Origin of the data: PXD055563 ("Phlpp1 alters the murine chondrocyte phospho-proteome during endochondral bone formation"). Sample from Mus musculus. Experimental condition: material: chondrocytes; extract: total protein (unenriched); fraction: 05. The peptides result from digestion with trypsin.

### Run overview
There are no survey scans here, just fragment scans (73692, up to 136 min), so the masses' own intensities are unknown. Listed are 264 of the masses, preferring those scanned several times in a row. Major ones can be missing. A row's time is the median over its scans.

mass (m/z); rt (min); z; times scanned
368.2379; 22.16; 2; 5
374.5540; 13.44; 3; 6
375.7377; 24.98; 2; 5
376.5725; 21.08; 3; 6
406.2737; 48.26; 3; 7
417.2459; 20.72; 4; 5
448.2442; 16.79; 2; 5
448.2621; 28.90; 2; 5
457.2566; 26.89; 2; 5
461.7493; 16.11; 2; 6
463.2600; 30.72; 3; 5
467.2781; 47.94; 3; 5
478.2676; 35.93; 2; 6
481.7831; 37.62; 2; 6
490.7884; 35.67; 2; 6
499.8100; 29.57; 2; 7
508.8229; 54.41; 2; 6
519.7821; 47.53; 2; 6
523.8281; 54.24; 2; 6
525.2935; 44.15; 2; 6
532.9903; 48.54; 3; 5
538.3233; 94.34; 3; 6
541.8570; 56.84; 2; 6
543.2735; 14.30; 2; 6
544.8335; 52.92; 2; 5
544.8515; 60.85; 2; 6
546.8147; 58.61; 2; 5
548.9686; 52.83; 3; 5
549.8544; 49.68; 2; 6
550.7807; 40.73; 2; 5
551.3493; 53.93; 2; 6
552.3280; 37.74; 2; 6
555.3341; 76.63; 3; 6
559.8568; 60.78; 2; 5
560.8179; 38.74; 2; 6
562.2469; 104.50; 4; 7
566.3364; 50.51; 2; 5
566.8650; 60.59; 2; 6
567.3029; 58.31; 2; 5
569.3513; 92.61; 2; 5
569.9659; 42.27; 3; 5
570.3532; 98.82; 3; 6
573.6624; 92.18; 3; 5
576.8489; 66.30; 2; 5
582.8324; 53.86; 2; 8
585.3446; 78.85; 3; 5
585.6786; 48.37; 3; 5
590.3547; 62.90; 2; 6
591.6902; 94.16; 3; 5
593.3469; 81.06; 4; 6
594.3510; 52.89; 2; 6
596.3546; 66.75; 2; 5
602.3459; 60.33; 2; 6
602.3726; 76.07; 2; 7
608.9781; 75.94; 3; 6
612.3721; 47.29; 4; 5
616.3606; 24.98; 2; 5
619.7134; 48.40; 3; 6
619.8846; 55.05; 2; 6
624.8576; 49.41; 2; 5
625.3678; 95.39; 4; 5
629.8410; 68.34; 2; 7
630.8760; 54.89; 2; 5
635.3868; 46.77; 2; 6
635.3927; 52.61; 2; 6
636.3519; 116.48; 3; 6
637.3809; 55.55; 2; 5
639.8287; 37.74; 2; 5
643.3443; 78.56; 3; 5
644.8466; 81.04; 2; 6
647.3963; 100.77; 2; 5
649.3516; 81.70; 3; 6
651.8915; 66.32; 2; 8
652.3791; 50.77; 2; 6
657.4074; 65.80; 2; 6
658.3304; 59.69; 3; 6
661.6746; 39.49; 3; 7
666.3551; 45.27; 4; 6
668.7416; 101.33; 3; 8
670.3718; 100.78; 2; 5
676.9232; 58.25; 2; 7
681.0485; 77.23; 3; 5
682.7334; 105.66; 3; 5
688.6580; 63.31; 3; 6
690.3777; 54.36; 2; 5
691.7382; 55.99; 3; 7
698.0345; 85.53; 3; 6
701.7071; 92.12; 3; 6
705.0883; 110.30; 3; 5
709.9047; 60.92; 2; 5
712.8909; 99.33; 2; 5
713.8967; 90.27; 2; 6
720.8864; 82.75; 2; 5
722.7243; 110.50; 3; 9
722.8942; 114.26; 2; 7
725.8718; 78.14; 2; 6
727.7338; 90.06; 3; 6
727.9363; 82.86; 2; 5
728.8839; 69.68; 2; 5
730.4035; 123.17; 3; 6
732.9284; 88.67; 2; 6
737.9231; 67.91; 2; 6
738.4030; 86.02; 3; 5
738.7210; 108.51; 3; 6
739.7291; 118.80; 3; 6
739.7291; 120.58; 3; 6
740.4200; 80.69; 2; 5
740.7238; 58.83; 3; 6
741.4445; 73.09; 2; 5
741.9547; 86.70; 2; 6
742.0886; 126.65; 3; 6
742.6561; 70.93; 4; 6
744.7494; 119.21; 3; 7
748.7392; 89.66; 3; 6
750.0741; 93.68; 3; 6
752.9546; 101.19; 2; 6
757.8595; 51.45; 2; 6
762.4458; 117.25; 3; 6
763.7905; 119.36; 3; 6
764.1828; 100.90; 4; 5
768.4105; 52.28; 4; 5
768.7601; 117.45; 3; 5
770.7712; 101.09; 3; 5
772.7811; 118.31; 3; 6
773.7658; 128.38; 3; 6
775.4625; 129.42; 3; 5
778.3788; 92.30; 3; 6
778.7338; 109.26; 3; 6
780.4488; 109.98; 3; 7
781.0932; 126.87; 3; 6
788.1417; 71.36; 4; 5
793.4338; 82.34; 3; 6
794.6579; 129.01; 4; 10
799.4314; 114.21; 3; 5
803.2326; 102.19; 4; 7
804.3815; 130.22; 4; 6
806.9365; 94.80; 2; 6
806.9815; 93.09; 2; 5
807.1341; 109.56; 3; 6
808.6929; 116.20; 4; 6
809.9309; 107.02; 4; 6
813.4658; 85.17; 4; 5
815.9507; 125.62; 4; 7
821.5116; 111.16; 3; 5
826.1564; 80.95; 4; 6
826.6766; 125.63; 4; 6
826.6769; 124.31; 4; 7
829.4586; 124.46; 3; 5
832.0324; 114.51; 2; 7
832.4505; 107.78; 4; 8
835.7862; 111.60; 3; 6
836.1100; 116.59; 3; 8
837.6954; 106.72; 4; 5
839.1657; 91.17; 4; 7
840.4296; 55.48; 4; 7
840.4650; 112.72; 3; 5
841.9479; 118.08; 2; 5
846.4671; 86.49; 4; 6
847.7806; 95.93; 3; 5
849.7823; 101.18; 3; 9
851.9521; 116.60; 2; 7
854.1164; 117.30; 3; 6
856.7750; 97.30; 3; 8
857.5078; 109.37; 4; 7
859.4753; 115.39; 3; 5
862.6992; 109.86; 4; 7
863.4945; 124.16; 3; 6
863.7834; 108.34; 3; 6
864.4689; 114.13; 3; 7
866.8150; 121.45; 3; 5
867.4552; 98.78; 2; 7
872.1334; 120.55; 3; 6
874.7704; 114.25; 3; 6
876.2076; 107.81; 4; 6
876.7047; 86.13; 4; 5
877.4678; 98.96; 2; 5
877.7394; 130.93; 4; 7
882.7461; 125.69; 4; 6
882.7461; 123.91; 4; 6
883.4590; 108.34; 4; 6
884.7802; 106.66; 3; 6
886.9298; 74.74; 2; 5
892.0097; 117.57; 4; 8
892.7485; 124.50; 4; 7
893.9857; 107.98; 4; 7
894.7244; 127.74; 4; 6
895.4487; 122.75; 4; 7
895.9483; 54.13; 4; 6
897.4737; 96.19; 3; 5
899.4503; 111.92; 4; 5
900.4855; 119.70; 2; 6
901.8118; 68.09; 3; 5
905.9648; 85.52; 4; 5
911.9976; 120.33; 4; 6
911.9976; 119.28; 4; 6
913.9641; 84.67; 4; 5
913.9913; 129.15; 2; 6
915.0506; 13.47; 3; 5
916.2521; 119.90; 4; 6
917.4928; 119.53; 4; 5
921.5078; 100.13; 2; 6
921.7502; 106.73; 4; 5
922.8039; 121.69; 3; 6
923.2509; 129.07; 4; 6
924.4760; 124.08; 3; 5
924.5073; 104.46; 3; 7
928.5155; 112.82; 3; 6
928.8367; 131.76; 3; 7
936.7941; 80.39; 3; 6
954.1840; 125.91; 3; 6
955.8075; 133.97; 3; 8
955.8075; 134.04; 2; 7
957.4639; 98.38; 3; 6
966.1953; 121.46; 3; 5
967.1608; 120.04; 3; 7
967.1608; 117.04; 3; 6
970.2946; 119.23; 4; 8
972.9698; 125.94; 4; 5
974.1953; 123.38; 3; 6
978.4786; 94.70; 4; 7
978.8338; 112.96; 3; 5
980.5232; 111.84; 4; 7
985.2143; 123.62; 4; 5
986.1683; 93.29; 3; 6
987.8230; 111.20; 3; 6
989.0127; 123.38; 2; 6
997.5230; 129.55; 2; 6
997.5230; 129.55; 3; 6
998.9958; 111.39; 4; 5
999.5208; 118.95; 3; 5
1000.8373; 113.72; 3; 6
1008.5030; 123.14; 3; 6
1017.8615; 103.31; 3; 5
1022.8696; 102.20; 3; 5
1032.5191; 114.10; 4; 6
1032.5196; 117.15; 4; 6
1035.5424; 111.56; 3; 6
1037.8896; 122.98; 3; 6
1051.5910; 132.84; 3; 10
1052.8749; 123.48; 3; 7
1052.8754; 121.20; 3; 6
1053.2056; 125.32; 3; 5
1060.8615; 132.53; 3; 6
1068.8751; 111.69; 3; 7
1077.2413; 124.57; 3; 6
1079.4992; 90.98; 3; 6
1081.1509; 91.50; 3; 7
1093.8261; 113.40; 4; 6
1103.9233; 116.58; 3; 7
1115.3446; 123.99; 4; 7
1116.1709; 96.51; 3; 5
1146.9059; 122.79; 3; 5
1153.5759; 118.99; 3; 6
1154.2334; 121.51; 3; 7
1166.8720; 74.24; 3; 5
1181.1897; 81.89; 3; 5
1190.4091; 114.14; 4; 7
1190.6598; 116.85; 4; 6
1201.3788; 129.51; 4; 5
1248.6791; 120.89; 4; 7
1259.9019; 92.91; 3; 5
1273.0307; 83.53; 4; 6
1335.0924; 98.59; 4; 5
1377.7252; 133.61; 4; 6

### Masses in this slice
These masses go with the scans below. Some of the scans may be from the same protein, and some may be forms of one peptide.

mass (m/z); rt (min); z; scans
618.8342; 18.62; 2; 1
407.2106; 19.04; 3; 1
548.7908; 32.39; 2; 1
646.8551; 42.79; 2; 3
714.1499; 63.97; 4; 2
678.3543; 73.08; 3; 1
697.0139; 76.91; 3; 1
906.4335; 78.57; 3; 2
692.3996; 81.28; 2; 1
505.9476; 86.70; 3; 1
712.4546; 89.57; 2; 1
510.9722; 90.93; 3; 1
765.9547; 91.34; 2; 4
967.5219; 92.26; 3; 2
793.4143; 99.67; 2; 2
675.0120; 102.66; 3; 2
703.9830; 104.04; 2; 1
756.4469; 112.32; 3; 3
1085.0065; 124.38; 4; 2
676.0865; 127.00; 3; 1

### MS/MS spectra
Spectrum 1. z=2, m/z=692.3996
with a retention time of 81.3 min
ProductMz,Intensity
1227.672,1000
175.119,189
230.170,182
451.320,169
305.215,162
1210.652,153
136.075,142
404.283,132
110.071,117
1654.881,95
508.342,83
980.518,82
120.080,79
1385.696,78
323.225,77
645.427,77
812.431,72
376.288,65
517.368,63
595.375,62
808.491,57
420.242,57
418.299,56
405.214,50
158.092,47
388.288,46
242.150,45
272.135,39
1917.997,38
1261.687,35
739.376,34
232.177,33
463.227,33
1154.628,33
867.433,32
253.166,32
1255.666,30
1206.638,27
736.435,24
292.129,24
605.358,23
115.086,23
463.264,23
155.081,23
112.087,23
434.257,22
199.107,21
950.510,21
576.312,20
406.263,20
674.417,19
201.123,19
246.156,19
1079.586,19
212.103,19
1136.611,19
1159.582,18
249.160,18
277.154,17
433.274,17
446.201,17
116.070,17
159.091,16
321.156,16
ID: (tmtpro)-VIQYLSSNR - 99%
Source protein: Nuclear valosin-containing protein-like (Nvl, Q9DBY8)
Fragment ions: immonium R-NH3 at 112.087, immonium Y at 136.075, y1-NH3 at 158.092, y1 at 175.119, y2-NH3 at 272.135, whole tag at 305.215, a1 at 376.288, b1 at 404.283, internal IQY at 405.214, y4-NH3 at 446.201, y4 at 463.227, b2 at 517.368, y5 at 576.312, b3 at 645.427, y6 at 739.376, b4 at 808.491, y7 at 867.433, y8 at 980.518

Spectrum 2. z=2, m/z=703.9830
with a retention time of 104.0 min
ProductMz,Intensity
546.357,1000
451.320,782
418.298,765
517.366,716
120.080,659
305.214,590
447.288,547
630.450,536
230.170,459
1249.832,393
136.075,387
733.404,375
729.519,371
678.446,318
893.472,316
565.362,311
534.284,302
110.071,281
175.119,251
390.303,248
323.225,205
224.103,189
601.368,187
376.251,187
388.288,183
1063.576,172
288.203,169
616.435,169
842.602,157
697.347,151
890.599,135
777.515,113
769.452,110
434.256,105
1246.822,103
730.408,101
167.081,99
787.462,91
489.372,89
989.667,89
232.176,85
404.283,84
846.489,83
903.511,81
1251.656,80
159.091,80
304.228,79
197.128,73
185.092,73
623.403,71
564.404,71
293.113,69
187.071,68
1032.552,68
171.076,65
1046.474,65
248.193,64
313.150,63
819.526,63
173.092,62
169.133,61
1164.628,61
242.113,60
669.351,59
ID: (tmtpro)-LVLVLNK(tmtpro) - 99%
Source protein: Guanine nucleotide-binding protein-like 1 (Gnl1, P36916) (or a close relative)
Fragment ions: whole tag at 305.214, a1 at 390.303, b1 at 418.298, y1 at 451.320, a2 at 489.372, b2 at 517.366, y2 at 565.362, b3 at 630.450, y3 at 678.446, b4 at 729.519, y4 at 777.515, b5 at 842.602, y5 at 890.599, y6 at 989.667
Probable second peptide in the scan: (tmtpro)-AAVPSGASTGIYEALELR/3 at m/z 703.72, with y1 at 175.119, y2 at 288.203, b2 at 447.288, b3 at 546.357, y5 at 601.368, y6 at 730.408, b6 at 787.462, y7 at 893.472, y9 at 1063.576, y10 at 1164.628, y11 at 1251.656

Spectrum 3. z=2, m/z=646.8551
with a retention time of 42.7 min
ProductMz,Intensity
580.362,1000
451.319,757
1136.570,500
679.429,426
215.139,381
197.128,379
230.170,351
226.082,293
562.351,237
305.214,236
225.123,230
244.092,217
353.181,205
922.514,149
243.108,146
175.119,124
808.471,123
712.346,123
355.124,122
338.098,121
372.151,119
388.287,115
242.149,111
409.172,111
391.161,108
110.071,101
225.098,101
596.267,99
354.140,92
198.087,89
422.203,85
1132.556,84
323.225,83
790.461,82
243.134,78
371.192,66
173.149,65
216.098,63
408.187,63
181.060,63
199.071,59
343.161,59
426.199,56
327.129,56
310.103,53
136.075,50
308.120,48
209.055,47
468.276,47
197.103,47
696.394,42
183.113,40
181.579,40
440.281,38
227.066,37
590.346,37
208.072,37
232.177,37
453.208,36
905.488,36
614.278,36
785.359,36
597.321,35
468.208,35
ID: ELQNEVEK(tmtpro) - 99%
Source protein: Polyadenylate-binding protein 2 (Pabpn1, Q8CCS6)
Fragment ions: a2 at 215.139, internal NE-CO at 216.098, b2-H2O at 225.123, internal NE-H2O at 226.082, internal LQ at 242.149, internal QN at 243.108, b2 at 243.134, internal NE at 244.092, whole tag at 305.214, internal NEV at 343.161, b3-H2O at 353.181, internal QNE-H2O at 354.140, b3 at 371.192, internal QNE at 372.151, y1 at 451.319, b4-NH3 at 468.208, y2-H2O at 562.351, y2 at 580.362, b5-H2O at 596.267, b5 at 614.278, y3 at 679.429, y4-H2O at 790.461, y4 at 808.471, y5-NH3 at 905.488, y5 at 922.514

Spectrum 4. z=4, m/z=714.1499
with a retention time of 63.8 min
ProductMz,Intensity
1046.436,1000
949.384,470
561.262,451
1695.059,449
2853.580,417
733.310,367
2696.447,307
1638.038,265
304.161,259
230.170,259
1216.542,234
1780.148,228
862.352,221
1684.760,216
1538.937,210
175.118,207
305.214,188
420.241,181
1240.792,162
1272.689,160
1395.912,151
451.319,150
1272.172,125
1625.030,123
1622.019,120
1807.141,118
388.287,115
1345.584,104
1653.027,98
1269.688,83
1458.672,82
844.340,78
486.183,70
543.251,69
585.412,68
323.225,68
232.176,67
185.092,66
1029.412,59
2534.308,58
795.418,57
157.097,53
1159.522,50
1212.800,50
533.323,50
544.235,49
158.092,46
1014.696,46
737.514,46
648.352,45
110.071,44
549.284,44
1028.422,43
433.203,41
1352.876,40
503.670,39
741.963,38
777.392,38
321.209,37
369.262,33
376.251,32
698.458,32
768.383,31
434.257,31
ID: (tmtpro)-K(tmtpro)K(tmtpro)PEIEGLPSEGDQEER - 99%
Source protein: Nuclear valosin-containing protein-like (Nvl, Q9DBY8)
Fragment ions: internal PS-CO at 157.097, y1-NH3 at 158.092, y1 at 175.118, internal PS at 185.092, y2 at 304.161, whole tag at 305.214, b1(2+) at 369.262, y3 at 433.203, internal PSEGD at 486.183, b5(3+) at 503.670, y4-H2O at 543.251, y4-NH3 at 544.235, y4 at 561.262, b2(2+) at 585.412, b4(2+) at 698.458, y6 at 733.310, b1 at 737.514, y7-H2O at 844.340, y7 at 862.352, y8 at 949.384, y9-H2O at 1028.422, y9-NH3 at 1029.412, y9 at 1046.436, y10 at 1159.522, y11 at 1216.542, y12 at 1345.584, b4 at 1395.912, y13 at 1458.672, b6 at 1638.038, y15 at 1684.760, b7 at 1695.059, precursor at 2853.580

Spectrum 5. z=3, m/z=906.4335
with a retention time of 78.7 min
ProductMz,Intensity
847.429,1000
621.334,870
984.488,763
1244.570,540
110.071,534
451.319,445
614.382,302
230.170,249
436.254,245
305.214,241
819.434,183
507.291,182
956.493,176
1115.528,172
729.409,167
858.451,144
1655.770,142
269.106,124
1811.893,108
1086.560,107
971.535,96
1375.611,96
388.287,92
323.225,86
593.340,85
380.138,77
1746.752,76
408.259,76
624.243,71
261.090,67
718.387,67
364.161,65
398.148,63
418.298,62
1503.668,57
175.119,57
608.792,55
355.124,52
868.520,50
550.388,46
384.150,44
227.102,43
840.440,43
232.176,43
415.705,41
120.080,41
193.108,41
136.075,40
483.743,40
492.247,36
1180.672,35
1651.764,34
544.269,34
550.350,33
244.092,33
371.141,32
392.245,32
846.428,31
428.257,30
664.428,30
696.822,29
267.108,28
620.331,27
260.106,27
ID: (tmtpro)-MANPEHMEMQQDLEDYK(tmtpro) - 99%
Source protein: Prolyl 3-hydroxylase 2 (P3h2, Q8CG71)
Fragment ions: immonium H at 110.071, immonium Y at 136.075, internal PE at 227.102, internal QD at 244.092, internal MQ at 260.106, internal ME at 261.090, internal EH at 267.108, internal HM at 269.106, whole tag at 305.214, internal PEH at 364.161, internal EHM-H2O at 380.138, internal EHM at 398.148, a1 at 408.259, b1 at 436.254, y1 at 451.319, b6-H2O(2+) at 483.743, b2 at 507.291, a3 at 593.340, y2 at 614.382, b3 at 621.334, internal PEHME at 624.243, b4 at 718.387, y3 at 729.409, a5 at 819.434, y4-H2O at 840.440, b5 at 847.429, y4 at 858.451, a6 at 956.493, y5 at 971.535, b6 at 984.488, y6 at 1086.560, b7 at 1115.528, b8 at 1244.570, b9 at 1375.611, b10 at 1503.668, b12 at 1746.752

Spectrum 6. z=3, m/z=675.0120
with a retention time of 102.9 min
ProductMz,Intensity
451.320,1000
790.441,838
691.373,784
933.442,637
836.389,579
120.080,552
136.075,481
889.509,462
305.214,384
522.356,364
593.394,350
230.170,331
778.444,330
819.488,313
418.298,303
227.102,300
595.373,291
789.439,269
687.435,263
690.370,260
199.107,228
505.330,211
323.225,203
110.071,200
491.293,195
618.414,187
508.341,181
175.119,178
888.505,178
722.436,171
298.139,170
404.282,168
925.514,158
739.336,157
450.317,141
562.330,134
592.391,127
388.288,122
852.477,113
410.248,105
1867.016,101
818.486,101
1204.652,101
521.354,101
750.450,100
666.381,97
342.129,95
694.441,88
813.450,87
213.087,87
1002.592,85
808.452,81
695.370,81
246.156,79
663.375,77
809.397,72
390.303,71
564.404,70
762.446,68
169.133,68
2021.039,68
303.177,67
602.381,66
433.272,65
ID: (tmtpro)-LSLC(cam)FYPPGYSEQR at M+2 - 99%
Source protein: Guanine nucleotide-binding protein-like 1 (Gnl1, P36916)
Fragment ions: immonium F at 120.080, immonium Y at 136.075, y1 at 175.119, y2 at 303.177, whole tag at 305.214, a1 at 390.303, b1 at 418.298, b2 at 505.330, b3 at 618.414, y6 at 739.336, a4 at 750.450, b4 at 778.444, y7 at 836.389, b5 at 925.514, y8 at 933.442

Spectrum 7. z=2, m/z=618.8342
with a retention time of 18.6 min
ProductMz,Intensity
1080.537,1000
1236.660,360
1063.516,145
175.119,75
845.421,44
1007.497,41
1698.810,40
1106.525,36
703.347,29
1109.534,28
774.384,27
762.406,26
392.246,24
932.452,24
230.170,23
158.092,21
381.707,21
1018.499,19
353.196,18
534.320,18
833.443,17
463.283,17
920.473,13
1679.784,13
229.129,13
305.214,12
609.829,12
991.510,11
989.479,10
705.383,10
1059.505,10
ID: (tmtpro)-SAAGGGGASAAR - 99%
Source protein: ADP-ribosylhydrolase ARH3 (Adprs, Q8CG72)
Fragment ions: y1-NH3 at 158.092, y1 at 175.119, y2-NH3 at 229.129, whole tag at 305.214, b1 at 392.246, b2 at 463.283, b3 at 534.320, precursor-H2O(2+) at 609.829, y9 at 703.347, b6 at 705.383, b7 at 762.406, y10 at 774.384, b8 at 833.443, y11 at 845.421, b9 at 920.473, b10 at 991.510, precursor at 1236.660

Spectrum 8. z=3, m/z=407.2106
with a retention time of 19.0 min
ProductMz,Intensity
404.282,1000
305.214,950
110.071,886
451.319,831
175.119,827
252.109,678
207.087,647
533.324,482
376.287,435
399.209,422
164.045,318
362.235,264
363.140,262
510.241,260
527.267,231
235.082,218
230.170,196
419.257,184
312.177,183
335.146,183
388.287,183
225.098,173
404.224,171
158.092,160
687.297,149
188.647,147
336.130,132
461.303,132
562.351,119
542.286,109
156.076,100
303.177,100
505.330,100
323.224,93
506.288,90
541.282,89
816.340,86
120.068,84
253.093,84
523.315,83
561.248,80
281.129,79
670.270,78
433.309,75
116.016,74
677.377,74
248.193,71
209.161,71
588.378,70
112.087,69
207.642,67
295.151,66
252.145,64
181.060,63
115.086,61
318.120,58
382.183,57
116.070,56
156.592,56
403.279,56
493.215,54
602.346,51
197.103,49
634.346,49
ID: (tmtpro)-VEC(cam)QSHR - 99%
Source protein: Proteasome subunit alpha type-7 (Psma7, Q9Z2U0)
Fragment ions: immonium H at 110.071, immonium R-NH3 at 112.087, y2(2+) at 156.592, y1-NH3 at 158.092, y1 at 175.119, internal SH-CO at 197.103, internal SH-H2O at 207.087, internal SH at 225.098, y2-NH3 at 295.151, whole tag at 305.214, y2 at 312.177, y5-H2O(2+) at 335.146, a1 at 376.287, y3-NH3 at 382.183, y3 at 399.209, b1 at 404.282, a2 at 505.330, y4-NH3 at 510.241, y4 at 527.267, b2 at 533.324, y5-NH3 at 670.270, y5 at 687.297, y6 at 816.340

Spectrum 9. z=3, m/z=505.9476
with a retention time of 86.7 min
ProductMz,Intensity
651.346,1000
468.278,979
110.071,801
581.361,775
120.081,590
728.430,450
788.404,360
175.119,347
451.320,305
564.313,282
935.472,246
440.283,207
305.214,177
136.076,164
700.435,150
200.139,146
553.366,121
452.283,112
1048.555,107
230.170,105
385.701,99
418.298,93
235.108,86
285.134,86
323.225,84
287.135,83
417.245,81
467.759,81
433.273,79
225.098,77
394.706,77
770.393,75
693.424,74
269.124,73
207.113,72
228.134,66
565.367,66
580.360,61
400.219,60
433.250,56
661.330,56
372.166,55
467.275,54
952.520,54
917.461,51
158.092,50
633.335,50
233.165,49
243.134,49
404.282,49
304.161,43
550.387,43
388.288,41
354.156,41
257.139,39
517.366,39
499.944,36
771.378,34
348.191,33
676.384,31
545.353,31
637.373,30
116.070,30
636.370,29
ID: (tmtpro)-YIFHSFIER - 99%
Source protein: Inter-alpha-trypsin inhibitor heavy chain H4 (ITIH4, Q3T052, Bos taurus), a common contaminant
Fragment ions: immonium H at 110.071, immonium F at 120.081, immonium Y at 136.076, y1-NH3 at 158.092, y1 at 175.119, internal SF-CO at 207.113, internal HS at 225.098, internal SF at 235.108, internal IE at 243.134, internal FH-CO at 257.139, internal FH at 285.134, y2-NH3 at 287.135, y2 at 304.161, whole tag at 305.214, internal SFI at 348.191, internal FHS-H2O at 354.156, internal FHS at 372.166, y6-H2O(2+) at 385.701, y6(2+) at 394.706, y3-NH3 at 400.219, y3 at 417.245, b4(2+) at 433.250, a1 at 440.283, b5-H2O(2+) at 467.759, b1 at 468.278, precursor-H2O(3+) at 499.944, a2 at 553.366, y4 at 564.313, b2 at 581.361, y5-H2O at 633.335, y5 at 651.346, a3 at 700.435, b3 at 728.430, y6-H2O at 770.393, y6-NH3 at 771.378, y6 at 788.404, y7-H2O at 917.461, y7 at 935.472, b5 at 952.520, y8 at 1048.555

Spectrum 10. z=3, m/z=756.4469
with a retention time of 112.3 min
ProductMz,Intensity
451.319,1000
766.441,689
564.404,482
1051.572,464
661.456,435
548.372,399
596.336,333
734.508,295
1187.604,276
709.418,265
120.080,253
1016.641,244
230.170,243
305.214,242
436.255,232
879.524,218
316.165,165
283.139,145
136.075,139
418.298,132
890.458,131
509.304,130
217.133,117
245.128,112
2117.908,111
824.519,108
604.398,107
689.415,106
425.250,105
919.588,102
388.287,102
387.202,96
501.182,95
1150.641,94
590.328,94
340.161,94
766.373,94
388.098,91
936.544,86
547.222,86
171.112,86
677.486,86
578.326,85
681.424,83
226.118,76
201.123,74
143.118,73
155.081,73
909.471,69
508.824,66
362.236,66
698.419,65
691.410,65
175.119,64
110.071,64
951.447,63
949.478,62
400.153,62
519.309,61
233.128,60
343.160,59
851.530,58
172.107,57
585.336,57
ID: (tmtpro)-GFSIGIGDVTPGQGLLK(tmtpro) - 99%
Source protein: DNA-directed RNA polymerase subunit (Polr3a, B2RXC6)
Fragment ions: immonium F at 120.080, internal IG-CO at 143.118, internal PG at 155.081, internal IG at 171.112, internal SI at 201.123, internal PGQ at 283.139, whole tag at 305.214, internal PGQG at 340.161, internal GIGD at 343.160, b1 at 362.236, y1 at 451.319, y7(2+) at 508.824, b2 at 509.304, y2 at 564.404, b3-H2O at 578.326, b3 at 596.336, y3 at 677.486, a4 at 681.424, b4-H2O at 691.410, b4 at 709.418, y4 at 734.508, b5 at 766.441, a6 at 851.530, b6 at 879.524, y6 at 919.588, b7 at 936.544, y7 at 1016.641, b8 at 1051.572, b9 at 1150.641

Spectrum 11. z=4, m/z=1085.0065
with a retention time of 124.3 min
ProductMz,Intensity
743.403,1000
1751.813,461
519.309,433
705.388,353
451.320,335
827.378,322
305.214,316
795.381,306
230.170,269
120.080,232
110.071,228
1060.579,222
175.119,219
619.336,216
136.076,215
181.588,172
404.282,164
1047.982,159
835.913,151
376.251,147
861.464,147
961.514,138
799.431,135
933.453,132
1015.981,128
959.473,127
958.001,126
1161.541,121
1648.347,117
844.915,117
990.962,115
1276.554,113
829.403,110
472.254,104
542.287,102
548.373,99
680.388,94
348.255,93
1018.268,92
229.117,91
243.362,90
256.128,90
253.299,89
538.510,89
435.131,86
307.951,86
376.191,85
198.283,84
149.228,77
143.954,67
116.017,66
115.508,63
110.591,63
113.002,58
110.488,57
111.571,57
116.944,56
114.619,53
ID: (tmtpro)-AYLM(ox)FHPDNEDVLDNVDFYESLLDDSTDPASIEAR - 90%
Source protein: Prolyl 3-hydroxylase 2 (P3h2, Q8CG71)
Fragment ions: immonium H at 110.071, immonium F at 120.080, immonium Y at 136.076, y1 at 175.119, internal PAS at 256.128, whole tag at 305.214, a1 at 348.255, b1 at 376.251, b6(2+) at 542.287, y7 at 743.403, y15(2+) at 795.381, b4 at 799.431, b11(2+) at 827.378, b13(2+) at 933.453, y9 at 959.473, b14(2+) at 990.962, b15(2+) at 1047.982, y11 at 1161.541, y12 at 1276.554

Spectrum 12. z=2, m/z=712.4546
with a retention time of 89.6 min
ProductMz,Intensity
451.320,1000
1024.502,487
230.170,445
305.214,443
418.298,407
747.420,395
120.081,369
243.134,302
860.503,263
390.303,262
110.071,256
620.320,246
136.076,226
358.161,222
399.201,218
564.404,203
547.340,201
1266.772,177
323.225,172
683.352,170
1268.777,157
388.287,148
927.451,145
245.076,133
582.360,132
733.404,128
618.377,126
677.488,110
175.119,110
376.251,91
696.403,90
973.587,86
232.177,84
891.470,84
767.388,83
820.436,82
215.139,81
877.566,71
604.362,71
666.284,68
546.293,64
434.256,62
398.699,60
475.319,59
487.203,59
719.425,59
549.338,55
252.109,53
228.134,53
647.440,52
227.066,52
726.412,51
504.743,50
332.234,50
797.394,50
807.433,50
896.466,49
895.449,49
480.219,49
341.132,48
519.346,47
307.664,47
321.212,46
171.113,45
ID: (tmtpro)-LEAELIK(tmtpro) - 98%
Source protein: Prolyl 3-hydroxylase 2 (P3h2, Q8CG71)
Fragment ions: whole tag at 305.214, a1 at 390.303, b1 at 418.298, y1 at 451.320, a2 at 519.346, b2 at 547.340, y2 at 564.404, b3 at 618.377, y3 at 677.488, a4 at 719.425, b4 at 747.420, b5 at 860.503, y5 at 877.566, b6 at 973.587

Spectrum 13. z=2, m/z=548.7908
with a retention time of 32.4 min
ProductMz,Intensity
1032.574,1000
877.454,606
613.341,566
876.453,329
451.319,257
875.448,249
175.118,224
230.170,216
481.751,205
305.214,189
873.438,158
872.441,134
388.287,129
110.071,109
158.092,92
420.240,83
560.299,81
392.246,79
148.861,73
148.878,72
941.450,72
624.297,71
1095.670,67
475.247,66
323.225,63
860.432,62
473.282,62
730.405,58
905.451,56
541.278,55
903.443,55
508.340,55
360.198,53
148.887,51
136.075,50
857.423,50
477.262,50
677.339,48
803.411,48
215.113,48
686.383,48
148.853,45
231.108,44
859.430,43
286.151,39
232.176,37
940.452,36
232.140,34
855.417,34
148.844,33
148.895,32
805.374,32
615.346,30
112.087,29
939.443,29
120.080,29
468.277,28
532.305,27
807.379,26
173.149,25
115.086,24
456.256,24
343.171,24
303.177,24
ID: (tmtpro)-DGM(ox)LGAGR - 90%
Source protein: RNA-binding protein NOB1 (Nob1, Q8BW10)
Fragment ions: immonium R-NH3 at 112.087, y1-NH3 at 158.092, y1 at 175.118, y2-NH3 at 215.113, y2 at 232.140, y3-NH3 at 286.151, y3 at 303.177, whole tag at 305.214, y4-NH3 at 343.171, y4 at 360.198, a1 at 392.246, b1 at 420.240, y5-NH3 at 456.256, y5 at 473.282, b2 at 477.262, b3-CH4SO at 560.299, y7-CH4SO at 613.341, b3 at 624.297, y7 at 677.339, b5-CH4SO at 730.405

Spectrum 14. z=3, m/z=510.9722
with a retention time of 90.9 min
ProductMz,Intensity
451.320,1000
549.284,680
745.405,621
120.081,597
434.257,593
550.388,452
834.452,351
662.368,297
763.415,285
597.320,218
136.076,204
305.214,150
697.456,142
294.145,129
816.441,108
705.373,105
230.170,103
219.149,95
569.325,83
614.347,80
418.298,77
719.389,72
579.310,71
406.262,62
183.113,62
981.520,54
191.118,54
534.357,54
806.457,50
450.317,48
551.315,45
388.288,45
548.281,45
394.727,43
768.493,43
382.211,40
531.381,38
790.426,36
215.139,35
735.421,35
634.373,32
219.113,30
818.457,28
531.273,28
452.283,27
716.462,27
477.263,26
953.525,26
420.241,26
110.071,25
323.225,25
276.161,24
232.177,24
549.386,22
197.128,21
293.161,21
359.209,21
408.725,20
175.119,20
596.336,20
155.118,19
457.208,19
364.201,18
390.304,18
ID: (tmtpro)-EDLTAFVK(tmtpro) - 99%
Source protein: Prolyl 3-hydroxylase 2 (P3h2, Q8CG71)
Fragment ions: immonium F at 120.081, internal AF-CO at 191.118, internal LT-H2O at 197.128, internal LT at 215.139, internal AF at 219.113, whole tag at 305.214, a1 at 406.262, b1 at 434.257, y1 at 451.320, b2-H2O at 531.273, b2 at 549.284, y2 at 550.388, a3 at 634.373, b3 at 662.368, y3 at 697.456, a4 at 735.421, b4-H2O at 745.405, b4 at 763.415, y4 at 768.493, a5 at 806.457, b5-H2O at 816.441, b5 at 834.452, a6 at 953.525, b6 at 981.520

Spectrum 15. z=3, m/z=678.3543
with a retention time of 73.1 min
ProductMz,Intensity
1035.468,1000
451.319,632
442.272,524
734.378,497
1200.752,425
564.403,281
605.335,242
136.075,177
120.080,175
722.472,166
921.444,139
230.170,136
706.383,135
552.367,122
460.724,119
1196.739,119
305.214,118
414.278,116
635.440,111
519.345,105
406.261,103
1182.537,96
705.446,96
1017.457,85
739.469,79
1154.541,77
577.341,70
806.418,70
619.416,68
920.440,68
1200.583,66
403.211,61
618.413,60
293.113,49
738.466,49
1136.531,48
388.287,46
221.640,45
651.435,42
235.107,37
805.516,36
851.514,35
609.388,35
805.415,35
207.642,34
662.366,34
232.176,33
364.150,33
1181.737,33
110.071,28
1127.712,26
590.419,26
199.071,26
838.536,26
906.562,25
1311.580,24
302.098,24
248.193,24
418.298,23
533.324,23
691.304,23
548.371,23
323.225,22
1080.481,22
ID: (tmtpro)-HYEADDFESAIK(tmtpro) - 99%
Source protein: Prolyl 3-hydroxylase 2 (P3h2, Q8CG71)
Fragment ions: immonium H at 110.071, immonium F at 120.080, immonium Y at 136.075, b1(2+) at 221.640, internal YE at 293.113, internal ADD at 302.098, whole tag at 305.214, internal YEA at 364.150, b4(2+) at 403.211, a1 at 414.278, b1 at 442.272, y1 at 451.319, b5(2+) at 460.724, y2 at 564.403, a2 at 577.341, b2 at 605.335, y3-NH3 at 618.413, y3 at 635.440, y4-NH3 at 705.446, a3 at 706.383, y4 at 722.472, b3 at 734.378, b4 at 805.415, y5 at 851.514, b5 at 920.440, b6-H2O at 1017.457, b6 at 1035.468, a7 at 1154.541, b7 at 1182.537, b8 at 1311.580

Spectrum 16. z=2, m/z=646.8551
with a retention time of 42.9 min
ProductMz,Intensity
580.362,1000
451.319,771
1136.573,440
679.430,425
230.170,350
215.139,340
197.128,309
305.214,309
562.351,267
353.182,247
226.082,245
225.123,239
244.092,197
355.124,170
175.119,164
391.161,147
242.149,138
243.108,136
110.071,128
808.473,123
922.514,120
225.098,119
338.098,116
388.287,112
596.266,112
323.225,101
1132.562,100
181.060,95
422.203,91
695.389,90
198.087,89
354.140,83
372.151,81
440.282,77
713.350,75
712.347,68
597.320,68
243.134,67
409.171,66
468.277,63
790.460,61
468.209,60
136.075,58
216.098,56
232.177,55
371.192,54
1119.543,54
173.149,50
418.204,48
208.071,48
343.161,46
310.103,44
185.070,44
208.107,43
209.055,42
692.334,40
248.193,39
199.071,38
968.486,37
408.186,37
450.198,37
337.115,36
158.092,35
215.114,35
The same precursor as scan 3 and at about the same time. Recurring here: that scan's b2, b3, y1, y2, y3, y4 and y5.
ID: ELQNEVEK(tmtpro) - 99%
Source protein: Polyadenylate-binding protein 2 (Pabpn1, Q8CCS6)
Fragment ions: internal QN-CO at 215.114, a2 at 215.139, internal NE-CO at 216.098, b2-H2O at 225.123, internal NE-H2O at 226.082, internal LQ at 242.149, internal QN at 243.108, b2 at 243.134, internal NE at 244.092, whole tag at 305.214, internal NEV at 343.161, b3-H2O at 353.182, internal QNE-H2O at 354.140, b3 at 371.192, internal QNE at 372.151, y1 at 451.319, b4-NH3 at 468.209, y2-H2O at 562.351, y2 at 580.362, b5-H2O at 596.266, y3 at 679.430, b6 at 713.350, y4-H2O at 790.460, y4 at 808.473, y5 at 922.514

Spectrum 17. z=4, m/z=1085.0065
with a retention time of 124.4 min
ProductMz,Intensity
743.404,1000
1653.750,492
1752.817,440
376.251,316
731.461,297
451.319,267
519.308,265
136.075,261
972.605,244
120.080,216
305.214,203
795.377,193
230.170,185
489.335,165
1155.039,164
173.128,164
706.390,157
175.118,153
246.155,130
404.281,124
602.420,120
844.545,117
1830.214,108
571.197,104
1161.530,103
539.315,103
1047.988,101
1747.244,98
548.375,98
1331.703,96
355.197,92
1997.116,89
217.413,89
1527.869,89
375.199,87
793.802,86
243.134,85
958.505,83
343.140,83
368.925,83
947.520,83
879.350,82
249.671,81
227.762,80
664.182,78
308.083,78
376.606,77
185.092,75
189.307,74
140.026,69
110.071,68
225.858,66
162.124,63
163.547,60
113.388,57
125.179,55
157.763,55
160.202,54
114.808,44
Same precursor as scan 11 and at about the same time. The peaks in common include scan 11's b1, b15(2+), y1, y7, y11 and y15(2+).
ID: (tmtpro)-AYLM(ox)FHPDNEDVLDNVDFYESLLDDSTDPASIEAR - 90%
Source protein: Prolyl 3-hydroxylase 2 (P3h2, Q8CG71)
Fragment ions: immonium H at 110.071, immonium F at 120.080, immonium Y at 136.075, y1 at 175.118, internal IE at 243.134, y2 at 246.155, whole tag at 305.214, y3 at 375.199, b1 at 376.251, b2 at 539.315, internal PDNED at 571.197, y7 at 743.404, y15(2+) at 795.377, b15(2+) at 1047.988, b17(2+) at 1155.039, y11 at 1161.530, b11 at 1653.750, b12 at 1752.817

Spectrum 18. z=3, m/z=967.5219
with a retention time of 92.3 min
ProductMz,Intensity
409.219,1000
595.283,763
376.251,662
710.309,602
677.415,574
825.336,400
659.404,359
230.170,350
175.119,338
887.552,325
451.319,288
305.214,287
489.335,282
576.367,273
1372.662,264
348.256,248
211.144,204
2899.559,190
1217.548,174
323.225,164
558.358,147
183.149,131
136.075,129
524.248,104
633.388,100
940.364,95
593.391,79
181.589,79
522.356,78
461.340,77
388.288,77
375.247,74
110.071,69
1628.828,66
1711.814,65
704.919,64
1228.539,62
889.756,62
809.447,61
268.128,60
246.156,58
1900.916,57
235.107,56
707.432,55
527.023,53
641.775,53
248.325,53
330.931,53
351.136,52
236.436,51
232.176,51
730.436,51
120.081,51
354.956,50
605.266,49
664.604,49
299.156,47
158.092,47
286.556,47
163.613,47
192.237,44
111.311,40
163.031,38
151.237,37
ID: (tmtpro)-AISTPIITAQLDK(tmtpro)DDDADYAR - 99%
Source protein: DNA-directed RNA polymerase subunit (Polr3a, B2RXC6)
Fragment ions: immonium Y at 136.075, y1-NH3 at 158.092, y1 at 175.119, internal PI-CO at 183.149, internal PI at 211.144, internal YA at 235.107, y2 at 246.156, whole tag at 305.214, a1 at 348.256, b1 at 376.251, y3 at 409.219, a2 at 461.340, b2 at 489.335, y4 at 524.248, b3-H2O at 558.358, b3 at 576.367, y5 at 595.283, b4-H2O at 659.404, b4 at 677.415, y6 at 710.309, y7 at 825.336, b6 at 887.552, y8 at 940.364, y9 at 1372.662, y12-NH3 at 1711.814, y14 at 1900.916

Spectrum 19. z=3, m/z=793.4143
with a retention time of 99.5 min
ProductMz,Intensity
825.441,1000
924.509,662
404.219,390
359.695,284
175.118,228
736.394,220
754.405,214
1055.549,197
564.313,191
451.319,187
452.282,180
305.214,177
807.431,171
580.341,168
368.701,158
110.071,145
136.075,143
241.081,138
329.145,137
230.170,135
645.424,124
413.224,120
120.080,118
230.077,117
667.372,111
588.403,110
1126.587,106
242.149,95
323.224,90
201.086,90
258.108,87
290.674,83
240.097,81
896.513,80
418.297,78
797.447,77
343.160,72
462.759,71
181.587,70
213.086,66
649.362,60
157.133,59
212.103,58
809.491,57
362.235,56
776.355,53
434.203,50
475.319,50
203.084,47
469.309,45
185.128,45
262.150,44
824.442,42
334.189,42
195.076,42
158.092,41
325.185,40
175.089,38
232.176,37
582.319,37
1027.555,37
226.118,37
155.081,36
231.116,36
ID: unidentified

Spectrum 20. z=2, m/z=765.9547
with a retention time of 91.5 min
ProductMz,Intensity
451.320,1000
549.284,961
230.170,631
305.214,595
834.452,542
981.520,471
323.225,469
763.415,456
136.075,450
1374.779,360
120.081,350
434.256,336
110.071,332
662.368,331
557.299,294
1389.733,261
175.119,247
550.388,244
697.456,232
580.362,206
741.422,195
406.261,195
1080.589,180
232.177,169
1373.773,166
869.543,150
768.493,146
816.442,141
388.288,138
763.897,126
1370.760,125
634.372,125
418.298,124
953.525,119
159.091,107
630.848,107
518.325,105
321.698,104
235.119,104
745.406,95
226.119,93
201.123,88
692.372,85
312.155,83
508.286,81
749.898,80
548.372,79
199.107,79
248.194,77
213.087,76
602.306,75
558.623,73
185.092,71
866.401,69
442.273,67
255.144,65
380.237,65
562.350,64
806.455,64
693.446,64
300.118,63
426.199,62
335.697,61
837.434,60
Same neutral mass as scan 14, in a different charge state. The peaks in common include that scan's b3, b4, b5, b6, y1, y2, y3 and y4.
ID: (tmtpro)-EDLTAFVK(tmtpro) - 99%
Source protein: Prolyl 3-hydroxylase 2 (P3h2, Q8CG71)
Fragment ions: immonium F at 120.081, whole tag at 305.214, a1 at 406.261, b1 at 434.256, y1 at 451.320, b2 at 549.284, y2 at 550.388, a3 at 634.372, b3 at 662.368, y3 at 697.456, b4-H2O at 745.406, b4 at 763.415, y4 at 768.493, a5 at 806.455, b5-H2O at 816.442, b5 at 834.452, y5 at 869.543, a6 at 953.525, b6 at 981.520, b7 at 1080.589

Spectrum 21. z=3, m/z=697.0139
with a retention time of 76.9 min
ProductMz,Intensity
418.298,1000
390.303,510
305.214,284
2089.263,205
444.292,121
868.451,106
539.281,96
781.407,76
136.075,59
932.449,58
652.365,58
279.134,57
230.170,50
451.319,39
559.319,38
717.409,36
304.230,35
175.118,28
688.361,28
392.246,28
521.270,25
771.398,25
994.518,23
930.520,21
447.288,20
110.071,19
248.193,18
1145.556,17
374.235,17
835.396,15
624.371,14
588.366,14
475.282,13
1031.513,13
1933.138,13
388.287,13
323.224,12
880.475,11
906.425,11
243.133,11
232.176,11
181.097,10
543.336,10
ID: not identified

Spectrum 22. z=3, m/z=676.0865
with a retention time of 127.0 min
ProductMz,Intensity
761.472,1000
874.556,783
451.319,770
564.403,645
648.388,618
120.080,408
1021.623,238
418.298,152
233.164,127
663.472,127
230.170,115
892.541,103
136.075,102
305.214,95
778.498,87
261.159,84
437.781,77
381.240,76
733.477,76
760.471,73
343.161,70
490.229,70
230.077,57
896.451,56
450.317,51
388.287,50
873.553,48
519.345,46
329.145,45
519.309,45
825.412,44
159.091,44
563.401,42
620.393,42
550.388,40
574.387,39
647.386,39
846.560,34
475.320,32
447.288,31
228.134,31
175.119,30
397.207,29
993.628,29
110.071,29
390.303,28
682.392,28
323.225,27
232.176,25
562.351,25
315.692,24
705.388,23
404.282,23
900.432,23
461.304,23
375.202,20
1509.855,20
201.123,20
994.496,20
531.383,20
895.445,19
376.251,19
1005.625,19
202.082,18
ID: (tmtpro)-LTEIIFLNDVIK(tmtpro) - 99%
Source protein: DNA-directed RNA polymerase subunit (Polr3a, B2RXC6)
Fragment ions: immonium F at 120.080, internal ND-CO at 202.082, internal LN at 228.134, internal ND at 230.077, internal IF-CO at 233.164, internal IF at 261.159, whole tag at 305.214, internal NDV at 329.145, internal LND at 343.161, internal FLN at 375.202, y4-NH3(2+) at 381.240, a1 at 390.303, b1 at 418.298, y1 at 451.319, internal FLND at 490.229, b2 at 519.345, y2 at 564.403, a3 at 620.393, b3 at 648.388, y3 at 663.472, a4 at 733.477, b4 at 761.472, y4 at 778.498, a5 at 846.560, b5 at 874.556, y5 at 892.541, a6 at 993.628, y6 at 1005.625, b6 at 1021.623

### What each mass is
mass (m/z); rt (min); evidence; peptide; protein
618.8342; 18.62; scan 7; (tmtpro)-SAAGGGGASAAR; Adprs
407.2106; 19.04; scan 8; (tmtpro)-VEC(cam)QSHR; Psma7
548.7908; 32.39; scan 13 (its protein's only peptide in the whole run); (tmtpro)-DGM(ox)LGAGR; Nob1 (rests on one peptide)
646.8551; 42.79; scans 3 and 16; ELQNEVEK(tmtpro); Pabpn1
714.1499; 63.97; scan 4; (tmtpro)-K(tmtpro)K(tmtpro)PEIEGLPSEGDQEER; Nvl
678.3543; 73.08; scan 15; (tmtpro)-HYEADDFESAIK(tmtpro); P3h2
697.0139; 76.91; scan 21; unlabelled; -
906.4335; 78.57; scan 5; (tmtpro)-MANPEHMEMQQDLEDYK(tmtpro); P3h2
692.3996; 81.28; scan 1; (tmtpro)-VIQYLSSNR; Nvl
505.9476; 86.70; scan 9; (tmtpro)-YIFHSFIER; ITIH4 of Bos taurus, a contaminant
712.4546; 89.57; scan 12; (tmtpro)-LEAELIK(tmtpro); P3h2
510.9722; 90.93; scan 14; (tmtpro)-EDLTAFVK(tmtpro); P3h2
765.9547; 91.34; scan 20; (tmtpro)-EDLTAFVK(tmtpro); P3h2
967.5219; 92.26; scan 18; (tmtpro)-AISTPIITAQLDK(tmtpro)DDDADYAR; Polr3a
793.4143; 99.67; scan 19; unlabelled; -
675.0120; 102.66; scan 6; (tmtpro)-LSLC(cam)FYPPGYSEQR at M+2; Gnl1
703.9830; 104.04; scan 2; (tmtpro)-LVLVLNK(tmtpro); Gnl1 (or a close relative)
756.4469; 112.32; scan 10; (tmtpro)-GFSIGIGDVTPGQGLLK(tmtpro); Polr3a
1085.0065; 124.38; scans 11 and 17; (tmtpro)-AYLM(ox)FHPDNEDVLDNVDFYESLLDDSTDPASIEAR; P3h2
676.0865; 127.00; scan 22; (tmtpro)-LTEIIFLNDVIK(tmtpro); Polr3a

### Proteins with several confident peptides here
- Scans 1 and 4: 2 peptides of Nuclear valosin-containing protein-like (Nvl, Q9DBY8). These scans cover residues 17-25 and 498-514 of its 855 residues.
- Scans 2 and 6: 2 peptides of Guanine nucleotide-binding protein-like 1 (Gnl1, P36916). These scans cover residues 220-226 and 514-527 of its 607 residues. 1 of the peptides could also come from a close relative.
- Scans 5, 11, 12, 14, 15, 17 and 20: 5 peptides of Prolyl 3-hydroxylase 2 (P3h2, Q8CG71). These scans cover residues 172-188, 215-226, 326-368 and 372-378 of its 703 residues.
- Scans 10, 18 and 22: 3 peptides of DNA-directed RNA polymerase subunit (Polr3a, B2RXC6). These scans cover residues 283-294, 695-711 and 1079-1099 of its 1390 residues.